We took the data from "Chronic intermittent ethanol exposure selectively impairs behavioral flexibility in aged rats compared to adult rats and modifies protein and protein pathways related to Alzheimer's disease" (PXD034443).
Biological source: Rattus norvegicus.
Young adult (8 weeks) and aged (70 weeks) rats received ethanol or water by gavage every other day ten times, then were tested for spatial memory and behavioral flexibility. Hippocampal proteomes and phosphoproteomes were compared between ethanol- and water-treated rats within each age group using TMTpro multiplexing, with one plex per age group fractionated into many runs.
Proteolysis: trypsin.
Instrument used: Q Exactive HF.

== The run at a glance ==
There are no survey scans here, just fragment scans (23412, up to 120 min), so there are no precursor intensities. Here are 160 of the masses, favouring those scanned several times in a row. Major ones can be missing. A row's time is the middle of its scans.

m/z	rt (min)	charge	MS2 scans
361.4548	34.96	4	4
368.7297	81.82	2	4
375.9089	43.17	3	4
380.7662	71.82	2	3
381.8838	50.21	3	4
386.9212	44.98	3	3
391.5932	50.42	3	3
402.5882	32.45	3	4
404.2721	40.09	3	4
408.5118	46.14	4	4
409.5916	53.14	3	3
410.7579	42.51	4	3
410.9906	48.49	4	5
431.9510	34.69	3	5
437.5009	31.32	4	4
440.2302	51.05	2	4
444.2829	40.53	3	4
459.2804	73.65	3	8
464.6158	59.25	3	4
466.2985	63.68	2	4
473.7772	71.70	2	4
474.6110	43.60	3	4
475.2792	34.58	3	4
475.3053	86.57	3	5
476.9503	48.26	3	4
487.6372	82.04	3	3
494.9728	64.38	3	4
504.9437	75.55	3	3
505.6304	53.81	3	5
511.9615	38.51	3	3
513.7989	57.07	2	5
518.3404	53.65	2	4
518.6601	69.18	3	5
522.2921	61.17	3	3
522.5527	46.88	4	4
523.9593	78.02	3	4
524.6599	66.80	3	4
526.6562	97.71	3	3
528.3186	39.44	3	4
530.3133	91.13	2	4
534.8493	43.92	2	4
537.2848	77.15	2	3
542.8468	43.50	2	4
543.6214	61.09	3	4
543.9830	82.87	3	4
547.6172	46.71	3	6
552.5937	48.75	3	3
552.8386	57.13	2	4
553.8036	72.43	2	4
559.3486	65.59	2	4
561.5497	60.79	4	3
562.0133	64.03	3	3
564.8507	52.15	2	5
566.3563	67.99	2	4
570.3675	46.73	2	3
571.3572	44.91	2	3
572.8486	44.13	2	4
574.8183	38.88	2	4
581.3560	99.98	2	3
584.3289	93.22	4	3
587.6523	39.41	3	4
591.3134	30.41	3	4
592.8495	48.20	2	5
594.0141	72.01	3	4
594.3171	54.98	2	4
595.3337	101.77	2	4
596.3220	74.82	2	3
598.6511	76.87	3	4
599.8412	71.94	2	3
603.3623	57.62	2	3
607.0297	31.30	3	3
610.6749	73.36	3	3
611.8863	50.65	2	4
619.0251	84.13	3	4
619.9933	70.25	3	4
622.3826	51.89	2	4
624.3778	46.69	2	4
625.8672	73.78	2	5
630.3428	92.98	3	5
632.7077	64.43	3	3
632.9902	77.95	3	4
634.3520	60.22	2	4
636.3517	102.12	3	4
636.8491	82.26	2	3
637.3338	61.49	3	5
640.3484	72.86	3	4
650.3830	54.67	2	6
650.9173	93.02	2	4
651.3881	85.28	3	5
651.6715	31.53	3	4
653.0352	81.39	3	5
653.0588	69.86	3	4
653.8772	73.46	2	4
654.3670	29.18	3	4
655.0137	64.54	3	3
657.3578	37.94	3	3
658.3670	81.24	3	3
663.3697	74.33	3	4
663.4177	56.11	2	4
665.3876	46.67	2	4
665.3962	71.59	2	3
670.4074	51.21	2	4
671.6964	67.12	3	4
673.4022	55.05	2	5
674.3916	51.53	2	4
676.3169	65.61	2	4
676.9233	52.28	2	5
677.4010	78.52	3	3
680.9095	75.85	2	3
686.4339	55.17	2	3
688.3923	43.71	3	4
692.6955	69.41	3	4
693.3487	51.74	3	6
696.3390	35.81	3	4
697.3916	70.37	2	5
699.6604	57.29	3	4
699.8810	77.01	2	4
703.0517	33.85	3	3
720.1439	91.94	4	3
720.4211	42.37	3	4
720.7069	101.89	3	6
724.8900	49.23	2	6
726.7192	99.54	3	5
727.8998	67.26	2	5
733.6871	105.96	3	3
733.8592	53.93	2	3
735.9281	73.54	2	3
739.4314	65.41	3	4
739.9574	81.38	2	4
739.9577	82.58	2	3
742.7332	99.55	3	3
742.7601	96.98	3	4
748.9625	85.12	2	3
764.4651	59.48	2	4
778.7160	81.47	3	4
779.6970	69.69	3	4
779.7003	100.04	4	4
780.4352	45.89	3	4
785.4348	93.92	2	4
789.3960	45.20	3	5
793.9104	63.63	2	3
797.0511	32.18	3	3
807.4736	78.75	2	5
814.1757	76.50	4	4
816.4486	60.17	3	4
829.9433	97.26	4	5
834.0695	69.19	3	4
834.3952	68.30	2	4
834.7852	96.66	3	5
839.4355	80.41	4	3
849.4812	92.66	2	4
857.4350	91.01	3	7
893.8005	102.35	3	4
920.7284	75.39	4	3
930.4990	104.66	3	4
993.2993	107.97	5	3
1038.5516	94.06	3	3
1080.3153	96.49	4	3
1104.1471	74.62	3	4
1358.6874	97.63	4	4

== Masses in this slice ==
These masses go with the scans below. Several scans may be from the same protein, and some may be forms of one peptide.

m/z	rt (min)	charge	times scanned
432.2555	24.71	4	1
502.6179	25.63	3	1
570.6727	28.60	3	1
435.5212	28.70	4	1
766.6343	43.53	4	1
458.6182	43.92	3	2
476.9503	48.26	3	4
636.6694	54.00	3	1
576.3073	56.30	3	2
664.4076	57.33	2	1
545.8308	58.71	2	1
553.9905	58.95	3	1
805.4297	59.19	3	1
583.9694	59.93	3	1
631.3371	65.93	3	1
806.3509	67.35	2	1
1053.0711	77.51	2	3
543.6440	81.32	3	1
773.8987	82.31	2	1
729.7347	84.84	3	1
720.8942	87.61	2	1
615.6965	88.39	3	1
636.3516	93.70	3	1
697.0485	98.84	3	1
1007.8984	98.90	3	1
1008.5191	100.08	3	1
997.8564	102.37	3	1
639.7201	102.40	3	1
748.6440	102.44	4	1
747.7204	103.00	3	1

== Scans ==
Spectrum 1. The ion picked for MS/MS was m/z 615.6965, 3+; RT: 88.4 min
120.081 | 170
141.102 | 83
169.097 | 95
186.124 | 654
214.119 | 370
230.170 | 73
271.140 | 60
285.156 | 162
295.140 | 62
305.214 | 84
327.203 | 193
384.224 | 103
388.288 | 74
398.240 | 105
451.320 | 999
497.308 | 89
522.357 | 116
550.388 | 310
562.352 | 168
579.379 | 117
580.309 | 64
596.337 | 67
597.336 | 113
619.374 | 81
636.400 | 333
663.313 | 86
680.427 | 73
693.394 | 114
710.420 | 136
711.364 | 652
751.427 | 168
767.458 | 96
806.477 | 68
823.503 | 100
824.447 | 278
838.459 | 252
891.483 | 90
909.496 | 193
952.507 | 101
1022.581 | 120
Ion assignments: 451.320 = y1; 579.379 = y2; 636.400 = y3; 751.427 = y4; 838.459 = y5; 909.496 = y6; 1022.581 = y7; 214.119 = b2; 327.203 = b3; 597.336 = b6; 710.420 = b7; 823.503 = b8; 562.352 = y2-NH3; 619.374 = y3-NH3; 891.483 = y6-H2O; 580.309 = b6-NH3; 693.394 = b7-NH3; 806.477 = b8-NH3; 186.124 = a2; 271.140 = VNG internal; 285.156 = NGL internal; 384.224 = IVNG internal; 398.240 = NGLI internal; 305.214 = intact tag
Match: NVIVNGLILASDGQK(tmtpro)
Confidence: 99%
Other contenders: none close
From: Isoleucine--tRNA ligase, cytoplasmic (Iars1, F1LS86)

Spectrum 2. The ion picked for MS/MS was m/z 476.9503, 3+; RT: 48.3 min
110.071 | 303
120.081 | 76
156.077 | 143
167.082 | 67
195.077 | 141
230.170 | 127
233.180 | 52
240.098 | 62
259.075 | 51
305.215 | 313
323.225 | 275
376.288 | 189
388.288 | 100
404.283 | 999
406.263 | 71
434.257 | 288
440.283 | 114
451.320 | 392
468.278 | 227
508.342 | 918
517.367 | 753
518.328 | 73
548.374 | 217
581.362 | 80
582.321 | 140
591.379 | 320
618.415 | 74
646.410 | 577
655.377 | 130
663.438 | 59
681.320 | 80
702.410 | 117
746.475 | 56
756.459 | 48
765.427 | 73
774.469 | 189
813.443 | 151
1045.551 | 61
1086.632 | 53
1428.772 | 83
Ion assignments: 451.320 = y1; 508.342 = y2; 655.377 = y3; 404.283 = b1; 517.367 = b2; 646.410 = b3; 774.469 = b4; 591.379 = y3-CH4SO; 765.427 = y4-H2O; 756.459 = b4-H2O; 376.288 = a1; 618.415 = a3; 746.475 = a4; 305.215 = intact tag
Match: (tmtpro)-VIEQM(ox)GK(tmtpro)
Confidence: 99%
Other contenders: none close
From: RNA helicase (Ddx19b, A0A8I6GAE6)

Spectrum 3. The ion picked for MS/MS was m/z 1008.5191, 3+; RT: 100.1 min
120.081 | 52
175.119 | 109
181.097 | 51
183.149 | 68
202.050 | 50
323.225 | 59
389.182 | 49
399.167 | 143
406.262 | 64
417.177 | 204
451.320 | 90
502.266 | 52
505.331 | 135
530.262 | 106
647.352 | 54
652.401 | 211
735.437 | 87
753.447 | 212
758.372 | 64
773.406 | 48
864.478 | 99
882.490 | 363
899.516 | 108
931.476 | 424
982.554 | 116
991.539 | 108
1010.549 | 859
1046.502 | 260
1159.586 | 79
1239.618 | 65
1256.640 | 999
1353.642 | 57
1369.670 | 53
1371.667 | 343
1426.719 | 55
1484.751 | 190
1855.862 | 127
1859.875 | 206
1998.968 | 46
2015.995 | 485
Ion assignments: 175.119 = y1; 773.406 = y6; 931.476 = y8; 1046.502 = y9; 1159.586 = y10; 1256.640 = y11; 1371.667 = y12; 1484.751 = y13; 406.262 = b1; 505.331 = b2; 652.401 = b3; 753.447 = b4; 882.490 = b5; 1010.549 = b6; 1426.719 = b9; 1239.618 = y11-NH3; 735.437 = b4-H2O; 864.478 = b5-H2O; 982.554 = a6; 399.167 = PTW(diox)-H2O internal; 417.177 = PTW(diox) internal; 530.262 = PTW(diox)I internal; 758.372 = PTW(diox)IID internal; 120.081 = F immonium
Match: (tmtpro)-TVFTEQPTW(diox)IIDPIDGTTNFVHR
Confidence: 85%
Other contenders: none close
From: Inositol monophosphatase 1 (Impa1, P97697)

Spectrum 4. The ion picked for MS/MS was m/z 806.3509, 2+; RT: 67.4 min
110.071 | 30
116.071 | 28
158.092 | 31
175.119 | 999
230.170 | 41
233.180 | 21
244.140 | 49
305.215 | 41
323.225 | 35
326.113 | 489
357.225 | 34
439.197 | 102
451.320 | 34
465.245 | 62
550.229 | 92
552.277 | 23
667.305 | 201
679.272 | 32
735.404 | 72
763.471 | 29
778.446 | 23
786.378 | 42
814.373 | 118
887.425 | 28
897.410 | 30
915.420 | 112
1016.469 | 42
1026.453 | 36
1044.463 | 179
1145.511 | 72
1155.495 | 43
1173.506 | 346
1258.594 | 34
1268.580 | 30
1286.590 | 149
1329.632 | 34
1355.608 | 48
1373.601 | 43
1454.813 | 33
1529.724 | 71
Ion assignments: 175.119 = y1; 326.113 = y2; 439.197 = y3; 465.245 = b1; 552.277 = b2; 667.305 = b3; 814.373 = b4; 915.420 = b5; 1044.463 = b6; 1173.506 = b7; 1286.590 = b8; 158.092 = y1-NH3; 550.229 = y4-H2O; 679.272 = y5-H2O; 897.410 = b5-H2O; 1026.453 = b6-H2O; 1155.495 = b7-H2O; 1268.580 = b8-H2O; 786.378 = a4; 887.425 = a5; 1016.469 = a6; 1145.511 = a7; 1258.594 = a8; 305.215 = intact tag
Match: (tmtpro)-C(cam)SDFTEEIC(triox)R
Confidence: 90%
Other contenders: none close
From: Isocitrate dehydrogenase [NAD] subunit alpha, mitochondrial (Idh3a, Q99NA5)

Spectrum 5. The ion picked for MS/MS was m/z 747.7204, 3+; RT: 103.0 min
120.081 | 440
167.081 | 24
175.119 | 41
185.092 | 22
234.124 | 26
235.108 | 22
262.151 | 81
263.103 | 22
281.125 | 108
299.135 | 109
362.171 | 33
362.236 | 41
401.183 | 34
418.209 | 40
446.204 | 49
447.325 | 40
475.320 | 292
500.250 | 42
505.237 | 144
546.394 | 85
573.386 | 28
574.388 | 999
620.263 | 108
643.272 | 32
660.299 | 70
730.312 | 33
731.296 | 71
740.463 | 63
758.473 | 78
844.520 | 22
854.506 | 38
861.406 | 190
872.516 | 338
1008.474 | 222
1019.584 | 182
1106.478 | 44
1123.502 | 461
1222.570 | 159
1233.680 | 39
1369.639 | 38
Ion assignments: 175.119 = y1; 262.151 = y2; 505.237 = y4; 620.263 = y5; 861.406 = y7; 1008.474 = y8; 1123.502 = y9; 1222.570 = y10; 1369.639 = y11; 362.236 = b1; 475.320 = b2; 574.388 = b3; 758.473 = b5; 872.516 = b6; 1019.584 = b7; 1233.680 = b9; 730.312 = y6-H2O; 731.296 = y6-NH3; 1106.478 = y9-NH3; 740.463 = b5-H2O; 854.506 = b6-H2O; 447.325 = a2; 546.394 = a3; 844.520 = a6; 167.081 = PS-H2O internal; 185.092 = PS internal; 235.108 = DF-CO internal; 263.103 = DF internal; 281.125 = PSN-H2O internal; 299.135 = PSN internal; 362.171 = FVD internal; 446.204 = PSNF internal; 660.299 = PSNFVD internal; 120.081 = F immonium
Match: (tmtpro)-GLVPSNFVDFIQDNESR
Confidence: 99%
Other contenders: none close
From: RIMS-binding protein 2 (Rimbp2, Q9JIR1)

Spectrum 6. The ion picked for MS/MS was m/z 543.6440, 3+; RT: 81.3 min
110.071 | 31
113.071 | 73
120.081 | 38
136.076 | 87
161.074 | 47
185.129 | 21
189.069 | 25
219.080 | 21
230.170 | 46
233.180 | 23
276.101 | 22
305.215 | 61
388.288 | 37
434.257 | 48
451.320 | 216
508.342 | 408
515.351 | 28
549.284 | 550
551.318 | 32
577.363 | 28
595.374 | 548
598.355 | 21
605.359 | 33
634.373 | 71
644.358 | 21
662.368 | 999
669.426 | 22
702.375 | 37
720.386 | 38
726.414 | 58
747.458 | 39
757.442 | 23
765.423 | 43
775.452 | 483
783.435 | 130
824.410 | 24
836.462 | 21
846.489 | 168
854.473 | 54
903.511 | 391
Ion assignments: 451.320 = y1; 508.342 = y2; 595.374 = y3; 726.414 = y4; 783.435 = y5; 854.473 = y6; 434.257 = b1; 549.284 = b2; 662.368 = b3; 775.452 = b4; 846.489 = b5; 903.511 = b6; 577.363 = y3-H2O; 765.423 = y5-H2O; 836.462 = y6-H2O; 644.358 = b3-H2O; 757.442 = b4-H2O; 634.373 = a3; 747.458 = a4; 161.074 = GM-CO internal; 185.129 = LA internal; 189.069 = GM internal; 219.080 = MS internal; 276.101 = GMS internal; 305.215 = intact tag
Match: (tmtpro)-EDILAGMSGK(tmtpro)
Confidence: 99%
Other contenders: none close
From: DNA topoisomerase 2 (Top2b, A0A8I5Y7L4)

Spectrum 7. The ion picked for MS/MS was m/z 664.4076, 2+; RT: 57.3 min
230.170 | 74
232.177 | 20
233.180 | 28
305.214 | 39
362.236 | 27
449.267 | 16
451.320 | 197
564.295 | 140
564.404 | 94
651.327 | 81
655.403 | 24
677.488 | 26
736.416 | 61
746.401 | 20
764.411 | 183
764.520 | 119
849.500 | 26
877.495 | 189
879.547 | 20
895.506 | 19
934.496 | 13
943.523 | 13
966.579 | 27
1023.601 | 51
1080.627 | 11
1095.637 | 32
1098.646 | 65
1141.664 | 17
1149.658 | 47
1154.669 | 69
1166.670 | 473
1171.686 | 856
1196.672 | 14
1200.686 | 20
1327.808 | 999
Ion assignments: 451.320 = y1; 564.404 = y2; 677.488 = y3; 764.520 = y4; 879.547 = y5; 966.579 = y6; 362.236 = b1; 449.267 = b2; 564.295 = b3; 651.327 = b4; 764.411 = b5; 877.495 = b6; 746.401 = b5-H2O; 736.416 = a5; 849.500 = a6; 655.403 = precursor-H2O 2+; 1327.808 = precursor; 305.214 = intact tag
Match: (tmtpro)-GSDSLIK(tmtpro)
Confidence: 99%
Other contenders: none close
From: Prohibitin-2 (Phb2, Q5XIH7)

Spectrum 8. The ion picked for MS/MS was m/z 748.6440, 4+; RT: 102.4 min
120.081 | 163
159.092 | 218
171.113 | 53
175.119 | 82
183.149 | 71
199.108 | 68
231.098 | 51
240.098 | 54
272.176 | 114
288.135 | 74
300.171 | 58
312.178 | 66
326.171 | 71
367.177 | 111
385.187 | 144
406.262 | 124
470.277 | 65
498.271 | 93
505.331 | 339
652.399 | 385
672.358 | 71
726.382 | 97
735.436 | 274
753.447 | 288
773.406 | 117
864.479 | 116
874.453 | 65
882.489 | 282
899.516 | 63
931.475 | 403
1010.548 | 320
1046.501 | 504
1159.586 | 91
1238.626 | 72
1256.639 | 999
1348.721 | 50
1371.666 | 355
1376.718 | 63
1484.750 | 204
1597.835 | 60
Relative to scan 3, the neutral mass is about 31.99 Da lighter. The peaks in common include scan 3's y1, y6, y8, y9, y10, y11, y12 and y13.
Ion assignments: 175.119 = y1; 312.178 = y2; 672.358 = y5; 773.406 = y6; 874.453 = y7; 931.475 = y8; 1046.501 = y9; 1159.586 = y10; 1256.639 = y11; 1371.666 = y12; 1484.750 = y13; 1597.835 = y14; 406.262 = b1; 505.331 = b2; 652.399 = b3; 753.447 = b4; 882.489 = b5; 1010.548 = b6; 1238.626 = y11-H2O; 735.436 = b4-H2O; 864.479 = b5-H2O; 1376.718 = b9-H2O; 171.113 = PT-CO internal; 199.108 = PT internal; 231.098 = TE internal; 272.176 = WI-CO internal; 288.135 = TW internal; 300.171 = WI internal; 326.171 = IDP internal; 367.177 = PTW-H2O internal; 385.187 = PTW internal; 498.271 = PTWI internal; 726.382 = PTWIID internal; 120.081 = F immonium; 159.092 = W immonium
Match: (tmtpro)-TVFTEQPTWIIDPIDGTTNFVHR
Confidence: 99%
Other contenders: none close
From: Inositol monophosphatase 1 (Impa1, P97697)

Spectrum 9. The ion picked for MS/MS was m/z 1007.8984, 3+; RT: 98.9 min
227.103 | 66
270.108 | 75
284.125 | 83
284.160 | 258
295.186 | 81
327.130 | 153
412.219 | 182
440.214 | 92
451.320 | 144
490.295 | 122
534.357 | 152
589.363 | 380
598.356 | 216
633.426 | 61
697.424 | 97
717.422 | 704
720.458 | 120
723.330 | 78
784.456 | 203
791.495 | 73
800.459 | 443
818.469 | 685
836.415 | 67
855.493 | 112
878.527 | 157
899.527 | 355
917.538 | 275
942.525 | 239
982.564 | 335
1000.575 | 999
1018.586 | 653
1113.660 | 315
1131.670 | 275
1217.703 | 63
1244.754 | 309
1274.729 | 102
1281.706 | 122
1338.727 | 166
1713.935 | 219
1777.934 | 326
Ion assignments: 451.320 = y1; 598.356 = y2; 697.424 = y3; 784.456 = y4; 855.493 = y5; 942.525 = y6; 1281.706 = y9; 1338.727 = y10; 1777.934 = y15; 490.295 = b3; 589.363 = b4; 717.422 = b5; 818.469 = b6; 917.538 = b7; 1018.586 = b8; 1131.670 = b9; 1244.754 = b10; 534.357 = y2-CH4SO; 633.426 = y3-CH4SO; 720.458 = y4-CH4SO; 791.495 = y5-CH4SO; 878.527 = y6-CH4SO; 1217.703 = y9-CH4SO; 1274.729 = y10-CH4SO; 1713.935 = y15-CH4SO; 800.459 = b6-H2O; 899.527 = b7-H2O; 1000.575 = b8-H2O; 1113.660 = b9-H2O; 227.103 = PE internal; 270.108 = PGD internal; 284.125 = GPE internal; 327.130 = PGDG internal; 440.214 = PGDGI internal
Match: (tmtpro)-AGGVQTVTLIPGDGIGPEISASVM(ox)K(tmtpro)
Confidence: 99%
Other contenders: none close
From: Isocitrate dehydrogenase [NAD] subunit alpha, mitochondrial (Idh3a, Q99NA5)

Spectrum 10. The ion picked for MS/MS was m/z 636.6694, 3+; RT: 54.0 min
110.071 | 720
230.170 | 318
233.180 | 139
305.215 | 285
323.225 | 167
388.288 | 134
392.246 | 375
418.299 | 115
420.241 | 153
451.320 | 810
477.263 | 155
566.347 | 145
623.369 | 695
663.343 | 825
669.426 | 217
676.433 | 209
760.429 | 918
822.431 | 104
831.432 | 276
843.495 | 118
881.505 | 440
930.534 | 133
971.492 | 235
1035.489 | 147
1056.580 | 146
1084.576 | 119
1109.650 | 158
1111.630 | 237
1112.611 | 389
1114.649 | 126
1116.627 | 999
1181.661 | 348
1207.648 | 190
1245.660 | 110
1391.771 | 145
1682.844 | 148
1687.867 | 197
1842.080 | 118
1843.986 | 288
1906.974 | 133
Ion assignments: 451.320 = y1; 566.347 = y2; 623.369 = y3; 760.429 = y4; 930.534 = y6; 1245.660 = y9; 420.241 = b1; 477.263 = b2; 663.343 = b3; 831.432 = b5; 1035.489 = b7; 1181.661 = y9-CH4SO; 971.492 = b7-CH4SO; 1084.576 = b8-CH4SO; 392.246 = a1; 110.071 = H immonium; 305.215 = intact tag
Match: (tmtpro)-DGWPAM(ox)GIHGDK(tmtpro)
Confidence: 99%
Other contenders: none close
From: Probable ATP-dependent RNA helicase DDX5 (Ddx5, A0A8I6G4Y3)

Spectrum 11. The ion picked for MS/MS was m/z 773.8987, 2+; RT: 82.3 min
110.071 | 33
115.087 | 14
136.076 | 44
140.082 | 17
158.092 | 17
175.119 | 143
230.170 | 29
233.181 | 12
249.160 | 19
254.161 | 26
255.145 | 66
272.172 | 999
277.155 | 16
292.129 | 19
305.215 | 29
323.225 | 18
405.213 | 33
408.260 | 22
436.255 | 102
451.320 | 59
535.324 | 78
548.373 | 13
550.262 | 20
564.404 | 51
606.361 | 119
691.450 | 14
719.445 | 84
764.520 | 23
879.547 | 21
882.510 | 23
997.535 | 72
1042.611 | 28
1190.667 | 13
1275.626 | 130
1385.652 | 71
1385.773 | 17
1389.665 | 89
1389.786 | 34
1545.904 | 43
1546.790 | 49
Ion assignments: 175.119 = y1; 272.172 = y2; 550.262 = y4; 436.255 = b1; 535.324 = b2; 606.361 = b3; 719.445 = b4; 882.510 = b5; 997.535 = b6; 1275.626 = b8; 158.092 = y1-NH3; 254.161 = y2-H2O; 255.145 = y2-NH3; 408.260 = a1; 691.450 = a4; 1546.790 = precursor; 249.160 = LY-CO internal; 277.155 = LY internal; 136.076 = Y immonium; 305.215 = intact tag
Match: (tmtpro)-MVALYDYDPR
Confidence: 99%
Other contenders: none close
From: RIMS-binding protein 2 (Rimbp2, Q9JIR1)

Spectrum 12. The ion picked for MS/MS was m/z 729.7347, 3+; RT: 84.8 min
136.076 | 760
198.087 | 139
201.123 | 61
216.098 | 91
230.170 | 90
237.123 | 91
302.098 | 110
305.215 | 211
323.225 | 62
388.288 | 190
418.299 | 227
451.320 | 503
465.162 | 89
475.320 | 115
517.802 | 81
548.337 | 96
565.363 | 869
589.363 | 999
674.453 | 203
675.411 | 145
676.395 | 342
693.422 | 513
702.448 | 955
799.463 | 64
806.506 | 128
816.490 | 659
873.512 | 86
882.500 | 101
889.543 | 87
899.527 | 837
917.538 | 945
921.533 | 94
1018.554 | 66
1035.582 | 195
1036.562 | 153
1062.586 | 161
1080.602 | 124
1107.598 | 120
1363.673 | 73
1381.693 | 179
Ion assignments: 451.320 = y1; 565.363 = y2; 693.422 = y3; 806.506 = y4; 921.533 = y5; 1036.562 = y6; 1107.598 = y7; 418.299 = b1; 475.320 = b2; 589.363 = b3; 702.448 = b4; 816.490 = b5; 917.538 = b6; 1080.602 = b7; 1381.693 = b10; 548.337 = y2-NH3; 675.411 = y3-H2O; 676.395 = y3-NH3; 1018.554 = y6-H2O; 799.463 = b5-NH3; 899.527 = b6-H2O; 1062.586 = b7-H2O; 1363.673 = b10-H2O; 674.453 = a4; 889.543 = a6; 198.087 = NT-H2O internal; 216.098 = NT internal; 302.098 = ADD internal; 465.162 = YADD internal; 136.076 = Y immonium; 305.215 = intact tag
Match: (tmtpro)-LGNINTYADDLQNK(tmtpro)
Confidence: 99%
Other contenders: none close
From: Apolipoprotein A-IV (Apoa4, P02651)

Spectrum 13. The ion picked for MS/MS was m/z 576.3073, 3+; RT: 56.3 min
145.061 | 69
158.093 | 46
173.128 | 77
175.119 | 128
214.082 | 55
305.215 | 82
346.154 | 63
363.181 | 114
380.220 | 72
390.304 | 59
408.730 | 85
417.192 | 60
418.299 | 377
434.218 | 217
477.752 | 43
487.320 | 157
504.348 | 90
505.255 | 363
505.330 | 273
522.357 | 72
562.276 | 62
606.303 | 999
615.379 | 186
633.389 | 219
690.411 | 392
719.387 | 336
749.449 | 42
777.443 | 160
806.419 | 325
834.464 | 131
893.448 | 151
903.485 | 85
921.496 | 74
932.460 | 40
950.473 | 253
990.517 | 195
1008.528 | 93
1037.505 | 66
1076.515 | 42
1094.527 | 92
Ion assignments: 175.119 = y1; 363.181 = y3; 434.218 = y4; 505.255 = y5; 606.303 = y6; 719.387 = y7; 806.419 = y8; 893.448 = y9; 950.473 = y10; 1037.505 = y11; 1094.527 = y12; 418.299 = b1; 505.330 = b2; 633.389 = b3; 690.411 = b4; 777.443 = b5; 834.464 = b6; 921.496 = b7; 1008.528 = b8; 158.093 = y1-NH3; 346.154 = y3-NH3; 417.192 = y4-NH3; 932.460 = y10-H2O; 1076.515 = y12-H2O; 487.320 = b2-H2O; 615.379 = b3-H2O; 903.485 = b7-H2O; 990.517 = b8-H2O; 390.304 = a1; 749.449 = a5; 145.061 = GS internal; 305.215 = intact tag
Match: (tmtpro)-LSQGSGSSITAAGMR
Confidence: 99%
Other contenders: none close
From: Ras/Rap GTPase-activating protein SynGAP (Syngap1, Q9QUH6)

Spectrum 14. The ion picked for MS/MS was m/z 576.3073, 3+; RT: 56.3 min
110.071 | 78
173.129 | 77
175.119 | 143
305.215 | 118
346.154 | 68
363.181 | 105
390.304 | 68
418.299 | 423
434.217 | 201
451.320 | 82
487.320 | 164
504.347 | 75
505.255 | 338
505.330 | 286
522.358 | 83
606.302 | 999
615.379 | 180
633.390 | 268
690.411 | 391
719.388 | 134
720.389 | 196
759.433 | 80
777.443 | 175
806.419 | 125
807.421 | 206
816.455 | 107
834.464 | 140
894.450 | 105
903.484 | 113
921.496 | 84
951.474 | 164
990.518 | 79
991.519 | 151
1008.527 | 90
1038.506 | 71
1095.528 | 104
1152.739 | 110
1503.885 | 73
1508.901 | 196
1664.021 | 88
Same precursor as scan 13 and at about the same time. Recurring here: that scan's b8, y1, y3, y4, y5, y6, y7 and y8.
Ion assignments: 175.119 = y1; 363.181 = y3; 434.217 = y4; 505.255 = y5; 606.302 = y6; 719.388 = y7; 806.419 = y8; 418.299 = b1; 505.330 = b2; 633.390 = b3; 690.411 = b4; 777.443 = b5; 834.464 = b6; 921.496 = b7; 1008.527 = b8; 346.154 = y3-NH3; 487.320 = b2-H2O; 615.379 = b3-H2O; 759.433 = b5-H2O; 816.455 = b6-H2O; 903.484 = b7-H2O; 990.518 = b8-H2O; 390.304 = a1; 305.215 = intact tag
Match: (tmtpro)-LSQGSGSSITAAGMR
Confidence: 99%
Other contenders: none close
From: Ras/Rap GTPase-activating protein SynGAP (Syngap1, Q9QUH6)

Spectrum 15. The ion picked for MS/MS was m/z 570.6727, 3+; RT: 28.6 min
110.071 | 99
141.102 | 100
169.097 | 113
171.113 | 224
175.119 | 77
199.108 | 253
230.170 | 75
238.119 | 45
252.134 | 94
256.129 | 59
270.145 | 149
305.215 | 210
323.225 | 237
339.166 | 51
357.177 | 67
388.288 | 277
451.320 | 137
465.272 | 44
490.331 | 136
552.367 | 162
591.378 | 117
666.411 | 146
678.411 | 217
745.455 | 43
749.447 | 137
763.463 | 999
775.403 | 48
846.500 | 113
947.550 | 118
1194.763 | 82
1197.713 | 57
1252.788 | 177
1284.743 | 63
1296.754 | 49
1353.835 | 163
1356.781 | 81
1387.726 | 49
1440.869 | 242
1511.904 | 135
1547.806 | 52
Ion assignments: 451.320 = y1; 552.367 = y2; 666.411 = y3; 763.463 = y4; 1252.788 = y6; 1353.835 = y7; 1440.869 = y8; 1511.904 = y9; 199.108 = b2; 270.145 = b3; 357.177 = b4; 947.550 = b7; 745.455 = y4-H2O; 252.134 = b3-H2O; 339.166 = b4-H2O; 465.272 = b7-H2O 2+; 171.113 = a2; 141.102 = PA-CO internal; 169.097 = PA internal; 238.119 = PAS-H2O internal; 256.129 = PAS internal; 490.331 = GK(tmtpro) internal; 591.378 = TGK(tmtpro) internal; 678.411 = STGK(tmtpro) internal; 846.500 = PASTGK(tmtpro) internal; 305.215 = intact tag
Match: TPASTGK(tmtpro)PNTK(tmtpro)
Confidence: 99%
Other contenders: none close
From: DNA topoisomerase 2 (Top2b, A0A8I5Y7L4)

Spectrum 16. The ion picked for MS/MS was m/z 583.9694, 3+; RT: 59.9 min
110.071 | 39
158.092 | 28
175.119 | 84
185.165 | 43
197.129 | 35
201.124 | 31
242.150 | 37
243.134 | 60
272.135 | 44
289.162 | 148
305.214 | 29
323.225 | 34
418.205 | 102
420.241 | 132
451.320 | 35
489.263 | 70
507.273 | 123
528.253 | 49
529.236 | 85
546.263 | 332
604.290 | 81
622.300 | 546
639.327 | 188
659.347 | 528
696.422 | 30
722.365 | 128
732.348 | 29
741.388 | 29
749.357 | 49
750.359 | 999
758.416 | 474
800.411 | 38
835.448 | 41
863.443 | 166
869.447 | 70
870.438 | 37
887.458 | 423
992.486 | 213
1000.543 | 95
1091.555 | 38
Ion assignments: 175.119 = y1; 289.162 = y2; 418.205 = y3; 546.263 = y4; 659.347 = y5; 758.416 = y6; 887.458 = y7; 1000.543 = y8; 420.241 = b1; 507.273 = b2; 622.300 = b3; 750.359 = b4; 863.443 = b5; 992.486 = b6; 1091.555 = b7; 158.092 = y1-NH3; 272.135 = y2-NH3; 528.253 = y4-H2O; 529.236 = y4-NH3; 741.388 = y6-NH3; 869.447 = y7-H2O; 870.438 = y7-NH3; 489.263 = b2-H2O; 604.290 = b3-H2O; 732.348 = b4-H2O; 722.365 = a4; 835.448 = a5; 242.150 = QL internal; 243.134 = LE internal; 305.214 = intact tag
Match: (tmtpro)-DSDQLEVIQENR
Confidence: 99%
Other contenders: none close
From: E3 ubiquitin-protein ligase UBR4 (Ubr4, Q2TL32)

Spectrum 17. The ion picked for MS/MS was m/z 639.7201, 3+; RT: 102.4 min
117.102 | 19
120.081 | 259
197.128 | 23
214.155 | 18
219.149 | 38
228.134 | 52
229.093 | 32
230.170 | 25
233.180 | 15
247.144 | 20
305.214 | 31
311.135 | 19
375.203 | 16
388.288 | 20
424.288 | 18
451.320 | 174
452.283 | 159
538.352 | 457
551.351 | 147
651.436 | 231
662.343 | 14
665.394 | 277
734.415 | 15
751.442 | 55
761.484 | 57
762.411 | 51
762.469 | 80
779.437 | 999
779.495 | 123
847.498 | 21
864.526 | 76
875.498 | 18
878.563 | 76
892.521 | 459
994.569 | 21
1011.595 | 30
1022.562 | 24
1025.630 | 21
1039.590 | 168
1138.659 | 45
Ion assignments: 451.320 = y1; 538.352 = y2; 651.436 = y3; 779.495 = y4; 878.563 = y5; 1025.630 = y6; 452.283 = b1; 551.351 = b2; 665.394 = b3; 779.437 = b4; 892.521 = b5; 1039.590 = b6; 1138.659 = b7; 761.484 = y4-H2O; 762.469 = y4-NH3; 762.411 = b4-NH3; 875.498 = b5-NH3; 1022.562 = b6-NH3; 424.288 = a1; 751.442 = a4; 864.526 = a5; 1011.595 = a6; 219.149 = FV-CO internal; 228.134 = NL internal; 229.093 = NN internal; 247.144 = FV internal; 375.203 = NLF internal; 120.081 = F immonium; 305.214 = intact tag
Match: (tmtpro)-FVNNLFVQLSK(tmtpro)
Confidence: 99%
Other contenders: none close
From: Rho GTPase-activating protein 5 (Arhgap5, A6HBI5)

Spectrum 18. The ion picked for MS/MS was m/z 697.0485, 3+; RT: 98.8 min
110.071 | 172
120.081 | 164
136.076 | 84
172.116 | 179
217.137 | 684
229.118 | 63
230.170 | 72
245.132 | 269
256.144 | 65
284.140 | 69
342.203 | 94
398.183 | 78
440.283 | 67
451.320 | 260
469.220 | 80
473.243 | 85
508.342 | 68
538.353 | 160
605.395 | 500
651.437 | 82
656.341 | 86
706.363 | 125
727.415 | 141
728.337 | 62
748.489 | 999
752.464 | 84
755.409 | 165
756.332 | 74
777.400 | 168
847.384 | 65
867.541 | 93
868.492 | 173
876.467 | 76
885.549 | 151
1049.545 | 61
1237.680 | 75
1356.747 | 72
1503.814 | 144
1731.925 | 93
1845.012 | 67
Ion assignments: 451.320 = y1; 538.353 = y2; 651.437 = y3; 748.489 = y4; 885.549 = y5; 1356.747 = y9; 1503.814 = y10; 1731.925 = y12; 1845.012 = y13; 245.132 = b2; 473.243 = b4; 867.541 = y5-H2O; 217.137 = a2; 229.118 = LD internal; 342.203 = LLD internal; 110.071 = H immonium; 120.081 = F immonium
Match: MLLDIFDENLHPLSK(tmtpro)
Confidence: 99%
Other contenders: none close
From: Similar to 5730405I09Rik protein (Predicted), isoform CRA_b (RGD1565969_predicted, A6KPN3)

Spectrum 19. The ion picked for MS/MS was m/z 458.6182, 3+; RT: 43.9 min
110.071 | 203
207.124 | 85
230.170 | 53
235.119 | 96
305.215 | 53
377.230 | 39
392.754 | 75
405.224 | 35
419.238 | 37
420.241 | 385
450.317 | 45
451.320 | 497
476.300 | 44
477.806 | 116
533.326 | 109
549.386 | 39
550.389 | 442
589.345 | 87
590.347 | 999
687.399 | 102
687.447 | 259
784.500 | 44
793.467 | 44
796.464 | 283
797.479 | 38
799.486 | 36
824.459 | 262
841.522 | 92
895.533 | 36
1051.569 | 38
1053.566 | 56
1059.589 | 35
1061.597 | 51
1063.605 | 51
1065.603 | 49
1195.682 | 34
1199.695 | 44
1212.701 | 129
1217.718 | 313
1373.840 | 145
Ion assignments: 451.320 = y1; 550.389 = y2; 687.447 = y3; 784.500 = y4; 392.754 = y4 2+; 841.522 = y5; 477.806 = y6 2+; 420.241 = b1; 533.326 = b2; 590.347 = b3; 687.399 = b4; 824.459 = b5; 796.464 = a5; 1373.840 = precursor; 207.124 = PH-CO internal; 235.119 = PH internal; 405.224 = LGPH internal; 110.071 = H immonium; 305.215 = intact tag
Match: (tmtpro)-DLGPHVK(tmtpro)
Confidence: 99%
Other contenders: none close
From: RIMS-binding protein 2 (Rimbp2, Q9JIR1)

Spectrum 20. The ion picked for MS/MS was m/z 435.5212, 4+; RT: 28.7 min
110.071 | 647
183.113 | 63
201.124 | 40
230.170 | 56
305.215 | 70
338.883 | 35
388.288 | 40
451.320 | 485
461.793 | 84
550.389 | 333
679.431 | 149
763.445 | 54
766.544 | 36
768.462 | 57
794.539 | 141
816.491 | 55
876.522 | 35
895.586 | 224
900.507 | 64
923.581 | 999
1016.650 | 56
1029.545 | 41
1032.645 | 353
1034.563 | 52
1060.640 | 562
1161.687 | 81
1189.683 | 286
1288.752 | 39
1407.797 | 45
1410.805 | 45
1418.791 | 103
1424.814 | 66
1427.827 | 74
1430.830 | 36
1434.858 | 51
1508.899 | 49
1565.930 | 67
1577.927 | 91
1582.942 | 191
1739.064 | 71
Ion assignments: 451.320 = y1; 550.389 = y2; 679.431 = y3; 816.491 = y4; 794.539 = b2; 923.581 = b3; 1060.640 = b4; 1189.683 = b5; 1288.752 = b6; 766.544 = a2; 895.586 = a3; 1032.645 = a4; 1161.687 = a5; 1739.064 = precursor; 110.071 = H immonium; 305.215 = intact tag
Match: (tmtpro)-GK(tmtpro)EHEVK(tmtpro)
Confidence: 99%
Other contenders: none close
From: Laminin subunit gamma-1 (Lamc1, F1MAA7)

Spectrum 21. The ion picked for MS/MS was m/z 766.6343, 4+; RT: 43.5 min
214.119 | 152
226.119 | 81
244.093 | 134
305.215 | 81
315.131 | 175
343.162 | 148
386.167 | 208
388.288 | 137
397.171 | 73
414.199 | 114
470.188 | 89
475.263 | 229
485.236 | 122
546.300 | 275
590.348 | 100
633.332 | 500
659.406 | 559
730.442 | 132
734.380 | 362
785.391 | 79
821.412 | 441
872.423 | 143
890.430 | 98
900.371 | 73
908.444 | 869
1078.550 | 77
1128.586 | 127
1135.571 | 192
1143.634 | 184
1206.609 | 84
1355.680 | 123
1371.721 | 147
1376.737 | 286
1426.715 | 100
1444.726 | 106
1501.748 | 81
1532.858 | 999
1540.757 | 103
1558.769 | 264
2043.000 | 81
Ion assignments: 475.263 = y4; 546.300 = y5; 633.332 = y6; 734.380 = y7; 821.412 = y8; 908.444 = y9; 1078.550 = y11; 1135.571 = y12; 1206.609 = y13; 214.119 = b2; 343.162 = b3; 414.199 = b4; 485.236 = b5; 1143.634 = b8; 2043.000 = b18; 890.430 = y9-H2O; 397.171 = b4-NH3; 226.119 = PQ internal; 244.093 = NE internal; 315.131 = NEA internal; 386.167 = NEAA internal; 470.188 = PQED internal; 659.406 = PEK(tmtpro) internal; 730.442 = APEK(tmtpro) internal; 305.215 = intact tag
Match: VNEAAPEK(tmtpro)PQEDSGTAGGISSTSASVNR
Confidence: 99%
Other contenders: none close
From: E3 ubiquitin-protein ligase UBR4 (Ubr4, Q2TL32)

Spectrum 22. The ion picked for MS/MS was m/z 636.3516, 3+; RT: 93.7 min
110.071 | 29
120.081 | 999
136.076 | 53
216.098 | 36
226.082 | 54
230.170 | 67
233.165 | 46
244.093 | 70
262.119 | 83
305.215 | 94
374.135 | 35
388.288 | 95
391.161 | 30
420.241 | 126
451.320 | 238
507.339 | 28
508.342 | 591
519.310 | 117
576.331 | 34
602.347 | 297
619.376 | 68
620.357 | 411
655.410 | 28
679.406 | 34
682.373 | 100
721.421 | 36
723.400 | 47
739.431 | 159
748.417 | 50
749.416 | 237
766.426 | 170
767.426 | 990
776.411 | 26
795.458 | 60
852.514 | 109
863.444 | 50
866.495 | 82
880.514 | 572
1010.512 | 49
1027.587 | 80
Ion assignments: 451.320 = y1; 508.342 = y2; 766.426 = y4; 420.241 = b1; 519.310 = b2; 620.357 = b3; 767.426 = b4; 880.514 = b5; 1027.587 = b6; 619.376 = y3-H2O; 748.417 = y4-H2O; 863.444 = y5-NH3; 1010.512 = y6-NH3; 602.347 = b3-H2O; 749.416 = b4-H2O; 739.431 = a4; 852.514 = a5; 216.098 = NE-CO internal; 226.082 = NE-H2O internal; 244.093 = NE internal; 262.119 = FN internal; 391.161 = FNE internal; 120.081 = F immonium; 305.215 = intact tag
Match: (tmtpro)-DVTFLFNEEGK(tmtpro)
Confidence: 99%
Other contenders: none close
From: E3 ubiquitin-protein ligase UBR4 (Ubr4, Q2TL32)

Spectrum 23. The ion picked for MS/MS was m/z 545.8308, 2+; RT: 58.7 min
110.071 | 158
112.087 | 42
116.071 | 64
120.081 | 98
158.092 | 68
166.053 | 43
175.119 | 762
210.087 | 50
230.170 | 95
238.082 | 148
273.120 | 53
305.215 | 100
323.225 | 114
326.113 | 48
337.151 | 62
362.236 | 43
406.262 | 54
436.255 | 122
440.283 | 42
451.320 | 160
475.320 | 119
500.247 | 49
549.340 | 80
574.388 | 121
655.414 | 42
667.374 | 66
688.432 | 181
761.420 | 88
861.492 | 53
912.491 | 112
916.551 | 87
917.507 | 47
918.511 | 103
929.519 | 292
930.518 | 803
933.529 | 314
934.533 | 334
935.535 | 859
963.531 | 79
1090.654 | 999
Ion assignments: 175.119 = y1; 362.236 = b1; 475.320 = b2; 574.388 = b3; 688.432 = b4; 916.551 = b6; 158.092 = y1-NH3; 273.120 = y2-NH3; 500.247 = y4-NH3; 1090.654 = precursor; 112.087 = R-NH3 immonium; 305.215 = intact tag
Match: (tmtpro)-GLVNLDR
Confidence: 99%
Other contenders: none close
From: Reticulon-4 receptor-like 1 (Rtn4rl1, Q80WD0)

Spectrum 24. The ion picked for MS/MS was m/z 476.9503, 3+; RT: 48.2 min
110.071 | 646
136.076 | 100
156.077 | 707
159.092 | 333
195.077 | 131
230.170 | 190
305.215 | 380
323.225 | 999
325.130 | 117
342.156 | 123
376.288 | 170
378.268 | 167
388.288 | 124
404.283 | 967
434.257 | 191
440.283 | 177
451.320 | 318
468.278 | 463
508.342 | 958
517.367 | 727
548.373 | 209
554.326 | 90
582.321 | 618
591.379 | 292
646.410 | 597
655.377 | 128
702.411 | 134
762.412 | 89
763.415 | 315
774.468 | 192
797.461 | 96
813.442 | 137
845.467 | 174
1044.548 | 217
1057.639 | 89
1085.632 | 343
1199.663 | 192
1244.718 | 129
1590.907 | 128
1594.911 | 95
The same precursor as scan 2 and at about the same time. The peaks in common include scan 2's b1, b2, b3, b4, y1, y2 and y3.
Ion assignments: 451.320 = y1; 508.342 = y2; 655.377 = y3; 404.283 = b1; 517.367 = b2; 646.410 = b3; 774.468 = b4; 591.379 = y3-CH4SO; 376.288 = a1; 305.215 = intact tag
Match: (tmtpro)-VIEQM(ox)GK(tmtpro)
Confidence: 99%
Other contenders: none close
From: RNA helicase (Ddx19b, A0A8I6GAE6)

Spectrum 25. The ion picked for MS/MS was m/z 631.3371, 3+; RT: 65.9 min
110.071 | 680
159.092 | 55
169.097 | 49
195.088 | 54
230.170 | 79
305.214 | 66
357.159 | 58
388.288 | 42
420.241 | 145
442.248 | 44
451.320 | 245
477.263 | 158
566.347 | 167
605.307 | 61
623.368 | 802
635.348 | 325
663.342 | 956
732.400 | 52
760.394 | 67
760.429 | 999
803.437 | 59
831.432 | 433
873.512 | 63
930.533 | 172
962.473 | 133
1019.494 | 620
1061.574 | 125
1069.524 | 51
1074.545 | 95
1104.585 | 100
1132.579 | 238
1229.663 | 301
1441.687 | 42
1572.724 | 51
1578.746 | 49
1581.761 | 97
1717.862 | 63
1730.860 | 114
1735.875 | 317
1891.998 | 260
Compared with scan 10, this peptide measures about 16.00 Da lighter. The peaks in common include scan 10's b2, b3, b5, y1, y2, y3, y4 and y6. Shifted by that mass: that scan's b7 to 1019.494, y9 to 1229.663.
Ion assignments: 451.320 = y1; 566.347 = y2; 623.368 = y3; 760.429 = y4; 873.512 = y5; 930.533 = y6; 1061.574 = y7; 1229.663 = y9; 420.241 = b1; 477.263 = b2; 663.342 = b3; 760.394 = b4; 831.432 = b5; 962.473 = b6; 1019.494 = b7; 1132.579 = b8; 1441.687 = b11; 635.348 = a3; 732.400 = a4; 803.437 = a5; 1104.585 = a8; 1891.998 = precursor; 169.097 = PA internal; 195.088 = HG internal; 357.159 = PAMG internal; 110.071 = H immonium; 159.092 = W immonium; 305.214 = intact tag
Match: (tmtpro)-DGWPAMGIHGDK(tmtpro)
Confidence: 99%
Other contenders: none close
From: Probable ATP-dependent RNA helicase DDX5 (Ddx5, A0A8I6G4Y3)

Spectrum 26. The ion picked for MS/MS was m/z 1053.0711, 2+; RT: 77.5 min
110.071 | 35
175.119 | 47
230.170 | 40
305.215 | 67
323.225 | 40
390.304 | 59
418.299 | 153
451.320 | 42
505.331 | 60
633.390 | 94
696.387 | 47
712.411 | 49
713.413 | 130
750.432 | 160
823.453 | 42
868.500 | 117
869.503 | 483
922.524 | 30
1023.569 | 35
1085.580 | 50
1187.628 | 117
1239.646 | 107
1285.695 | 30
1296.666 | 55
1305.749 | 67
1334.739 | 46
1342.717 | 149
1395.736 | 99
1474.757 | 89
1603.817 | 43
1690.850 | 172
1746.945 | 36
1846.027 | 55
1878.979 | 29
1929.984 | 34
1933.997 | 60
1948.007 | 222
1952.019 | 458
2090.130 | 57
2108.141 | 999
Ion assignments: 175.119 = y1; 712.411 = y6; 868.500 = y8; 418.299 = b1; 505.331 = b2; 633.390 = b3; 390.304 = a1; 305.215 = intact tag
Match: (tmtpro)-LSQMGVTTDGVPAQQLR
Confidence: 90%
Other contenders: none close
From: Ras/Rap GTPase-activating protein SynGAP (Syngap1, Q9QUH6)

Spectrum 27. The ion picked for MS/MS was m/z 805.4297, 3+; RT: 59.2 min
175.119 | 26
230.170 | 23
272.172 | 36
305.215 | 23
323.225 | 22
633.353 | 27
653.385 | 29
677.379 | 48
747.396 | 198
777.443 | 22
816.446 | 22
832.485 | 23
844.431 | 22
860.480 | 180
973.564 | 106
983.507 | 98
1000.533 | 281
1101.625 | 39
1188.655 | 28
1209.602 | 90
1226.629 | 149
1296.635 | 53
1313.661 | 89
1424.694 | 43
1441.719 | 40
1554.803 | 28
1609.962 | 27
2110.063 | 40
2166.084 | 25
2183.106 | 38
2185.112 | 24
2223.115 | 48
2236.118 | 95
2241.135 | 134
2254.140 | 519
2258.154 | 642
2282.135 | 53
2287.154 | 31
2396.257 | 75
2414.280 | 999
Ion assignments: 175.119 = y1; 272.172 = y2; 653.385 = y6; 816.446 = y7; 1000.533 = y9; 1226.629 = y11; 1313.661 = y12; 1441.719 = y13; 1554.803 = y14; 633.353 = b4; 747.396 = b5; 860.480 = b6; 973.564 = b7; 1101.625 = b8; 1188.655 = b9; 983.507 = y9-NH3; 1209.602 = y11-NH3; 1296.635 = y12-NH3; 1424.694 = y13-NH3; 832.485 = a6; 2414.280 = precursor; 305.215 = intact tag
Match: (tmtpro)-PSSGNLLQSPEPSYGPARPR
Confidence: 99%
Other contenders: none close
From: Ras/Rap GTPase-activating protein SynGAP (Syngap1, Q9QUH6)

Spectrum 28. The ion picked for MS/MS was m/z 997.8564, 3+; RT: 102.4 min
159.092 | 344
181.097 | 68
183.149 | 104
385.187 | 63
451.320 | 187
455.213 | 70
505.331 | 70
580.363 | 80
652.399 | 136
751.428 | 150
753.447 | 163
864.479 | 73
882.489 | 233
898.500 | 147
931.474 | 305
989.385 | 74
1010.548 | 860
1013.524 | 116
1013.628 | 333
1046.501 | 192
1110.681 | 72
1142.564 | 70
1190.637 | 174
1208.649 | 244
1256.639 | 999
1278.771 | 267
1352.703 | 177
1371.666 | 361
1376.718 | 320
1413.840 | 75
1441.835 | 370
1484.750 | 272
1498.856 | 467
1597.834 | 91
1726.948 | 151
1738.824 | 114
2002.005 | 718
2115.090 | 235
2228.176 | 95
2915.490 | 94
The same neutral mass as scan 8, at another charge and at about the same time. The peaks in common include that scan's b5, b6, y8, y9, y11, y12, y13 and y14.
Ion assignments: 931.474 = y8; 1046.501 = y9; 1256.639 = y11; 1371.666 = y12; 1484.750 = y13; 1597.834 = y14; 505.331 = b2; 652.399 = b3; 753.447 = b4; 882.489 = b5; 1010.548 = b6; 1208.649 = b8; 1142.564 = y10-NH3; 864.479 = b5-H2O; 1190.637 = b8-H2O; 1376.718 = b9-H2O; 385.187 = PTW internal; 159.092 = W immonium
Match: (tmtpro)-TVFTEQPTWIIDPIDGTTNFVHR
Confidence: 99%
Other contenders: none close
From: Inositol monophosphatase 1 (Impa1, P97697)

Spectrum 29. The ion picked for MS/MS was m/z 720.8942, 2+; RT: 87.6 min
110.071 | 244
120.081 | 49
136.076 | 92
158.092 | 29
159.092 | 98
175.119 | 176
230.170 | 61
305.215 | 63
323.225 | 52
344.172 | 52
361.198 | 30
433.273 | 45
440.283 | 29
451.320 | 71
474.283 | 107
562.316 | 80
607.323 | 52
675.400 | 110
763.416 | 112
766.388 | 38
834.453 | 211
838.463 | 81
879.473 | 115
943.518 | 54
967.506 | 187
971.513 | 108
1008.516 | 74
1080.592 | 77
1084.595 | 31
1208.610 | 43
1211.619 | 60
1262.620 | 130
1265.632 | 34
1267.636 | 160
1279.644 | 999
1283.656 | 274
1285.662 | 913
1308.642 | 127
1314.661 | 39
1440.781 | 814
Ion assignments: 175.119 = y1; 361.198 = y2; 474.283 = y3; 766.388 = y5; 879.473 = y6; 1008.516 = y7; 433.273 = b1; 562.316 = b2; 675.400 = b3; 838.463 = b4; 967.506 = b5; 1080.592 = b6; 158.092 = y1-NH3; 344.172 = y2-NH3; 1440.781 = precursor; 136.076 = Y immonium; 159.092 = W immonium; 305.215 = intact tag
Match: (tmtpro)-QELYELWR
Confidence: 99%
Other contenders: none close
From: SKI3 subunit of superkiller complex (Skic3, D3ZL50)

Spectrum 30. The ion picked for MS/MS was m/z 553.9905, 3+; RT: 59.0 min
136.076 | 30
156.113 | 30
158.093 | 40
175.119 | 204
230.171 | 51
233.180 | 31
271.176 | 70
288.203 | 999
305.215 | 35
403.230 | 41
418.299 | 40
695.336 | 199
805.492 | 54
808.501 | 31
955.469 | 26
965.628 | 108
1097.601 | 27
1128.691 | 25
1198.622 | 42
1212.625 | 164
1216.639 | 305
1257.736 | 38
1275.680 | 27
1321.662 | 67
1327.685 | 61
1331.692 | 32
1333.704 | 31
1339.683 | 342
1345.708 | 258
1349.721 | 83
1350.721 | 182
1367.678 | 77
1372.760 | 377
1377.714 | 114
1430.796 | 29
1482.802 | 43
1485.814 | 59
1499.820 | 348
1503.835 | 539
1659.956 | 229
Ion assignments: 175.119 = y1; 288.203 = y2; 403.230 = y3; 695.336 = y5; 418.299 = b1; 965.628 = b3; 1128.691 = b4; 1257.736 = b5; 1372.760 = b6; 158.093 = y1-NH3; 271.176 = y2-NH3; 1659.956 = precursor; 136.076 = Y immonium; 305.215 = intact tag
Match: (tmtpro)-LK(tmtpro)DYEDLR
Confidence: 99%
Other contenders: none close
From: Laminin subunit gamma-1 (Lamc1, F1MAA7)

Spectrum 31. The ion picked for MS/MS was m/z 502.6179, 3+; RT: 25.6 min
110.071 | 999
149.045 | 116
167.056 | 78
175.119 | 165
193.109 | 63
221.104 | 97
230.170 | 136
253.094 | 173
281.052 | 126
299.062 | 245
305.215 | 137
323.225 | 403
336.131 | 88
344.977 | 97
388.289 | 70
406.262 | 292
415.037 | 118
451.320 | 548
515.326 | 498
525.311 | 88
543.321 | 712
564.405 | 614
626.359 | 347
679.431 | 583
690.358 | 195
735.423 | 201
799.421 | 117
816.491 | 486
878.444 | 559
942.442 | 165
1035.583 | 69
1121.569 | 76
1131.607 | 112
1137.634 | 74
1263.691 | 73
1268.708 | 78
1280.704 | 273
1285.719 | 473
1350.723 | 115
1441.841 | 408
Ion assignments: 451.320 = y1; 564.405 = y2; 679.431 = y3; 816.491 = y4; 406.262 = b1; 543.321 = b2; 690.358 = b3; 942.442 = b5; 525.311 = b2-H2O; 626.359 = b3-CH4SO; 878.444 = b5-CH4SO; 515.326 = a2; 253.094 = HD internal; 110.071 = H immonium; 305.215 = intact tag
Match: (tmtpro)-THM(ox)HDLK(tmtpro)
Confidence: 99%
Other contenders: none close
From: Septin-5 (Septin5, Q9JJM9)

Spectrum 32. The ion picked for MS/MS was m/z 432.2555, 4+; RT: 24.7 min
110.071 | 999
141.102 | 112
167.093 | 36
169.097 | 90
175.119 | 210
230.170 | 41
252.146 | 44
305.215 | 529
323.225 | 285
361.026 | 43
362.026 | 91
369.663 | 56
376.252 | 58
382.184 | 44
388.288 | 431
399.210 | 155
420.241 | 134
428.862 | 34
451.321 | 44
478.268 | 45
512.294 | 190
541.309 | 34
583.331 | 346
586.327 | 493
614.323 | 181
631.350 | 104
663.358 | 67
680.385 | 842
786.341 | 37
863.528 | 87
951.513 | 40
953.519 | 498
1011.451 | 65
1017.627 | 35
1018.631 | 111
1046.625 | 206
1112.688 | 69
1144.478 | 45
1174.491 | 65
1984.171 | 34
Ion assignments: 175.119 = y1; 399.210 = y3; 512.294 = y4; 583.331 = y5; 680.385 = y6; 1112.688 = y7; 420.241 = b1; 614.323 = b3; 1046.625 = b4; 382.184 = y3-NH3; 663.358 = y6-NH3; 586.327 = a3; 1018.631 = a4; 141.102 = PA-CO internal; 169.097 = PA internal; 110.071 = H immonium; 305.215 = intact tag
Match: (tmtpro)-DGHK(tmtpro)PAISHR
Confidence: 99%
Other contenders: none close
From: Activin receptor type-2A (Acvr2a, P38444)

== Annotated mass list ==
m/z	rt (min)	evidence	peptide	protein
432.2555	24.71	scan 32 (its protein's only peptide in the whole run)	(tmtpro)-DGHK(tmtpro)PAISHR	Acvr2a (rests on one peptide)
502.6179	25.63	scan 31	(tmtpro)-THM(ox)HDLK(tmtpro)	Septin5
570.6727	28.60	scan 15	TPASTGK(tmtpro)PNTK(tmtpro)	Top2b
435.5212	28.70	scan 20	(tmtpro)-GK(tmtpro)EHEVK(tmtpro)	Lamc1
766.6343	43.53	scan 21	VNEAAPEK(tmtpro)PQEDSGTAGGISSTSASVNR	Ubr4
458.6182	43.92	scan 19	(tmtpro)-DLGPHVK(tmtpro)	Rimbp2
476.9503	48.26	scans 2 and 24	(tmtpro)-VIEQM(ox)GK(tmtpro)	Ddx19b
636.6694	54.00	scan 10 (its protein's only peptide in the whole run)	(tmtpro)-DGWPAM(ox)GIHGDK(tmtpro)	Ddx5 (rests on one peptide)
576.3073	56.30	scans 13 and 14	(tmtpro)-LSQGSGSSITAAGMR	Syngap1
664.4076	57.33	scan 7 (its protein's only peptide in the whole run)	(tmtpro)-GSDSLIK(tmtpro)	Phb2 (rests on one peptide)
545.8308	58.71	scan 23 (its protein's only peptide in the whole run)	(tmtpro)-GLVNLDR	Rtn4rl1 (rests on one peptide)
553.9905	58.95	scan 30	(tmtpro)-LK(tmtpro)DYEDLR	Lamc1
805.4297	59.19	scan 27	(tmtpro)-PSSGNLLQSPEPSYGPARPR	Syngap1
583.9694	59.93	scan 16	(tmtpro)-DSDQLEVIQENR	Ubr4
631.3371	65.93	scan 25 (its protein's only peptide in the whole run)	(tmtpro)-DGWPAMGIHGDK(tmtpro)	Ddx5 (rests on one peptide)
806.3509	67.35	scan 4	(tmtpro)-C(cam)SDFTEEIC(triox)R	Idh3a
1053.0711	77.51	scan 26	(tmtpro)-LSQMGVTTDGVPAQQLR	Syngap1
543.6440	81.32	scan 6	(tmtpro)-EDILAGMSGK(tmtpro)	Top2b
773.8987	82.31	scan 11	(tmtpro)-MVALYDYDPR	Rimbp2
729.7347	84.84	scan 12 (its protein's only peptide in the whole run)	(tmtpro)-LGNINTYADDLQNK(tmtpro)	Apoa4 (rests on one peptide)
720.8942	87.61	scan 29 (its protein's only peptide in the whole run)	(tmtpro)-QELYELWR	Skic3 (rests on one peptide)
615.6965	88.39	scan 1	NVIVNGLILASDGQK(tmtpro)	Iars1
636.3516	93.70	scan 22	(tmtpro)-DVTFLFNEEGK(tmtpro)	Ubr4
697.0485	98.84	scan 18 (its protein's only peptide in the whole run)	MLLDIFDENLHPLSK(tmtpro)	Similar to 5730405I09Rik protein (Predicted), isoform CRA_b (A6KPN3) (rests on one peptide)
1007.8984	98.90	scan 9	(tmtpro)-AGGVQTVTLIPGDGIGPEISASVM(ox)K(tmtpro)	Idh3a
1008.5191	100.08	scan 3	(tmtpro)-TVFTEQPTW(diox)IIDPIDGTTNFVHR	Impa1
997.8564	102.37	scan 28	(tmtpro)-TVFTEQPTWIIDPIDGTTNFVHR	Impa1
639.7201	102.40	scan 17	(tmtpro)-FVNNLFVQLSK(tmtpro)	Arhgap5
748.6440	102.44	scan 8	(tmtpro)-TVFTEQPTWIIDPIDGTTNFVHR	Impa1
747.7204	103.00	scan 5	(tmtpro)-GLVPSNFVDFIQDNESR	Rimbp2

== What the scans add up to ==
- Scans 4 and 9: 2 peptides of Isocitrate dehydrogenase [NAD] subunit alpha, mitochondrial (Idh3a, Q99NA5). These scans cover residues 28-52 and 351-360 of its 366 residues.
- Scans 5, 11 and 19: 3 peptides of RIMS-binding protein 2 (Rimbp2, Q9JIR1). These scans cover residues 219-235, 607-613 and 957-966 of its 1049 residues.
- Scans 6 and 15: 2 peptides of DNA topoisomerase 2 (Top2b, A0A8I5Y7L4). These scans cover residues 1193-1202 and 1305-1315 of its 1614 residues.
- Scans 13, 14, 26 and 27: 3 peptides of Ras/Rap GTPase-activating protein SynGAP (Syngap1, Q9QUH6). These scans cover residues 891-922 and 1086-1105 of its 1308 residues.
- Scans 16, 21 and 22: 3 peptides of E3 ubiquitin-protein ligase UBR4 (Ubr4, Q2TL32). These scans cover residues 1479-1490, 2048-2058 and 3778-3805 of its 5194 residues.
- Scans 20 and 30: 2 peptides of Laminin subunit gamma-1 (Lamc1, F1MAA7). These scans cover residues 1302-1309 and 1314-1320 of its 1607 residues.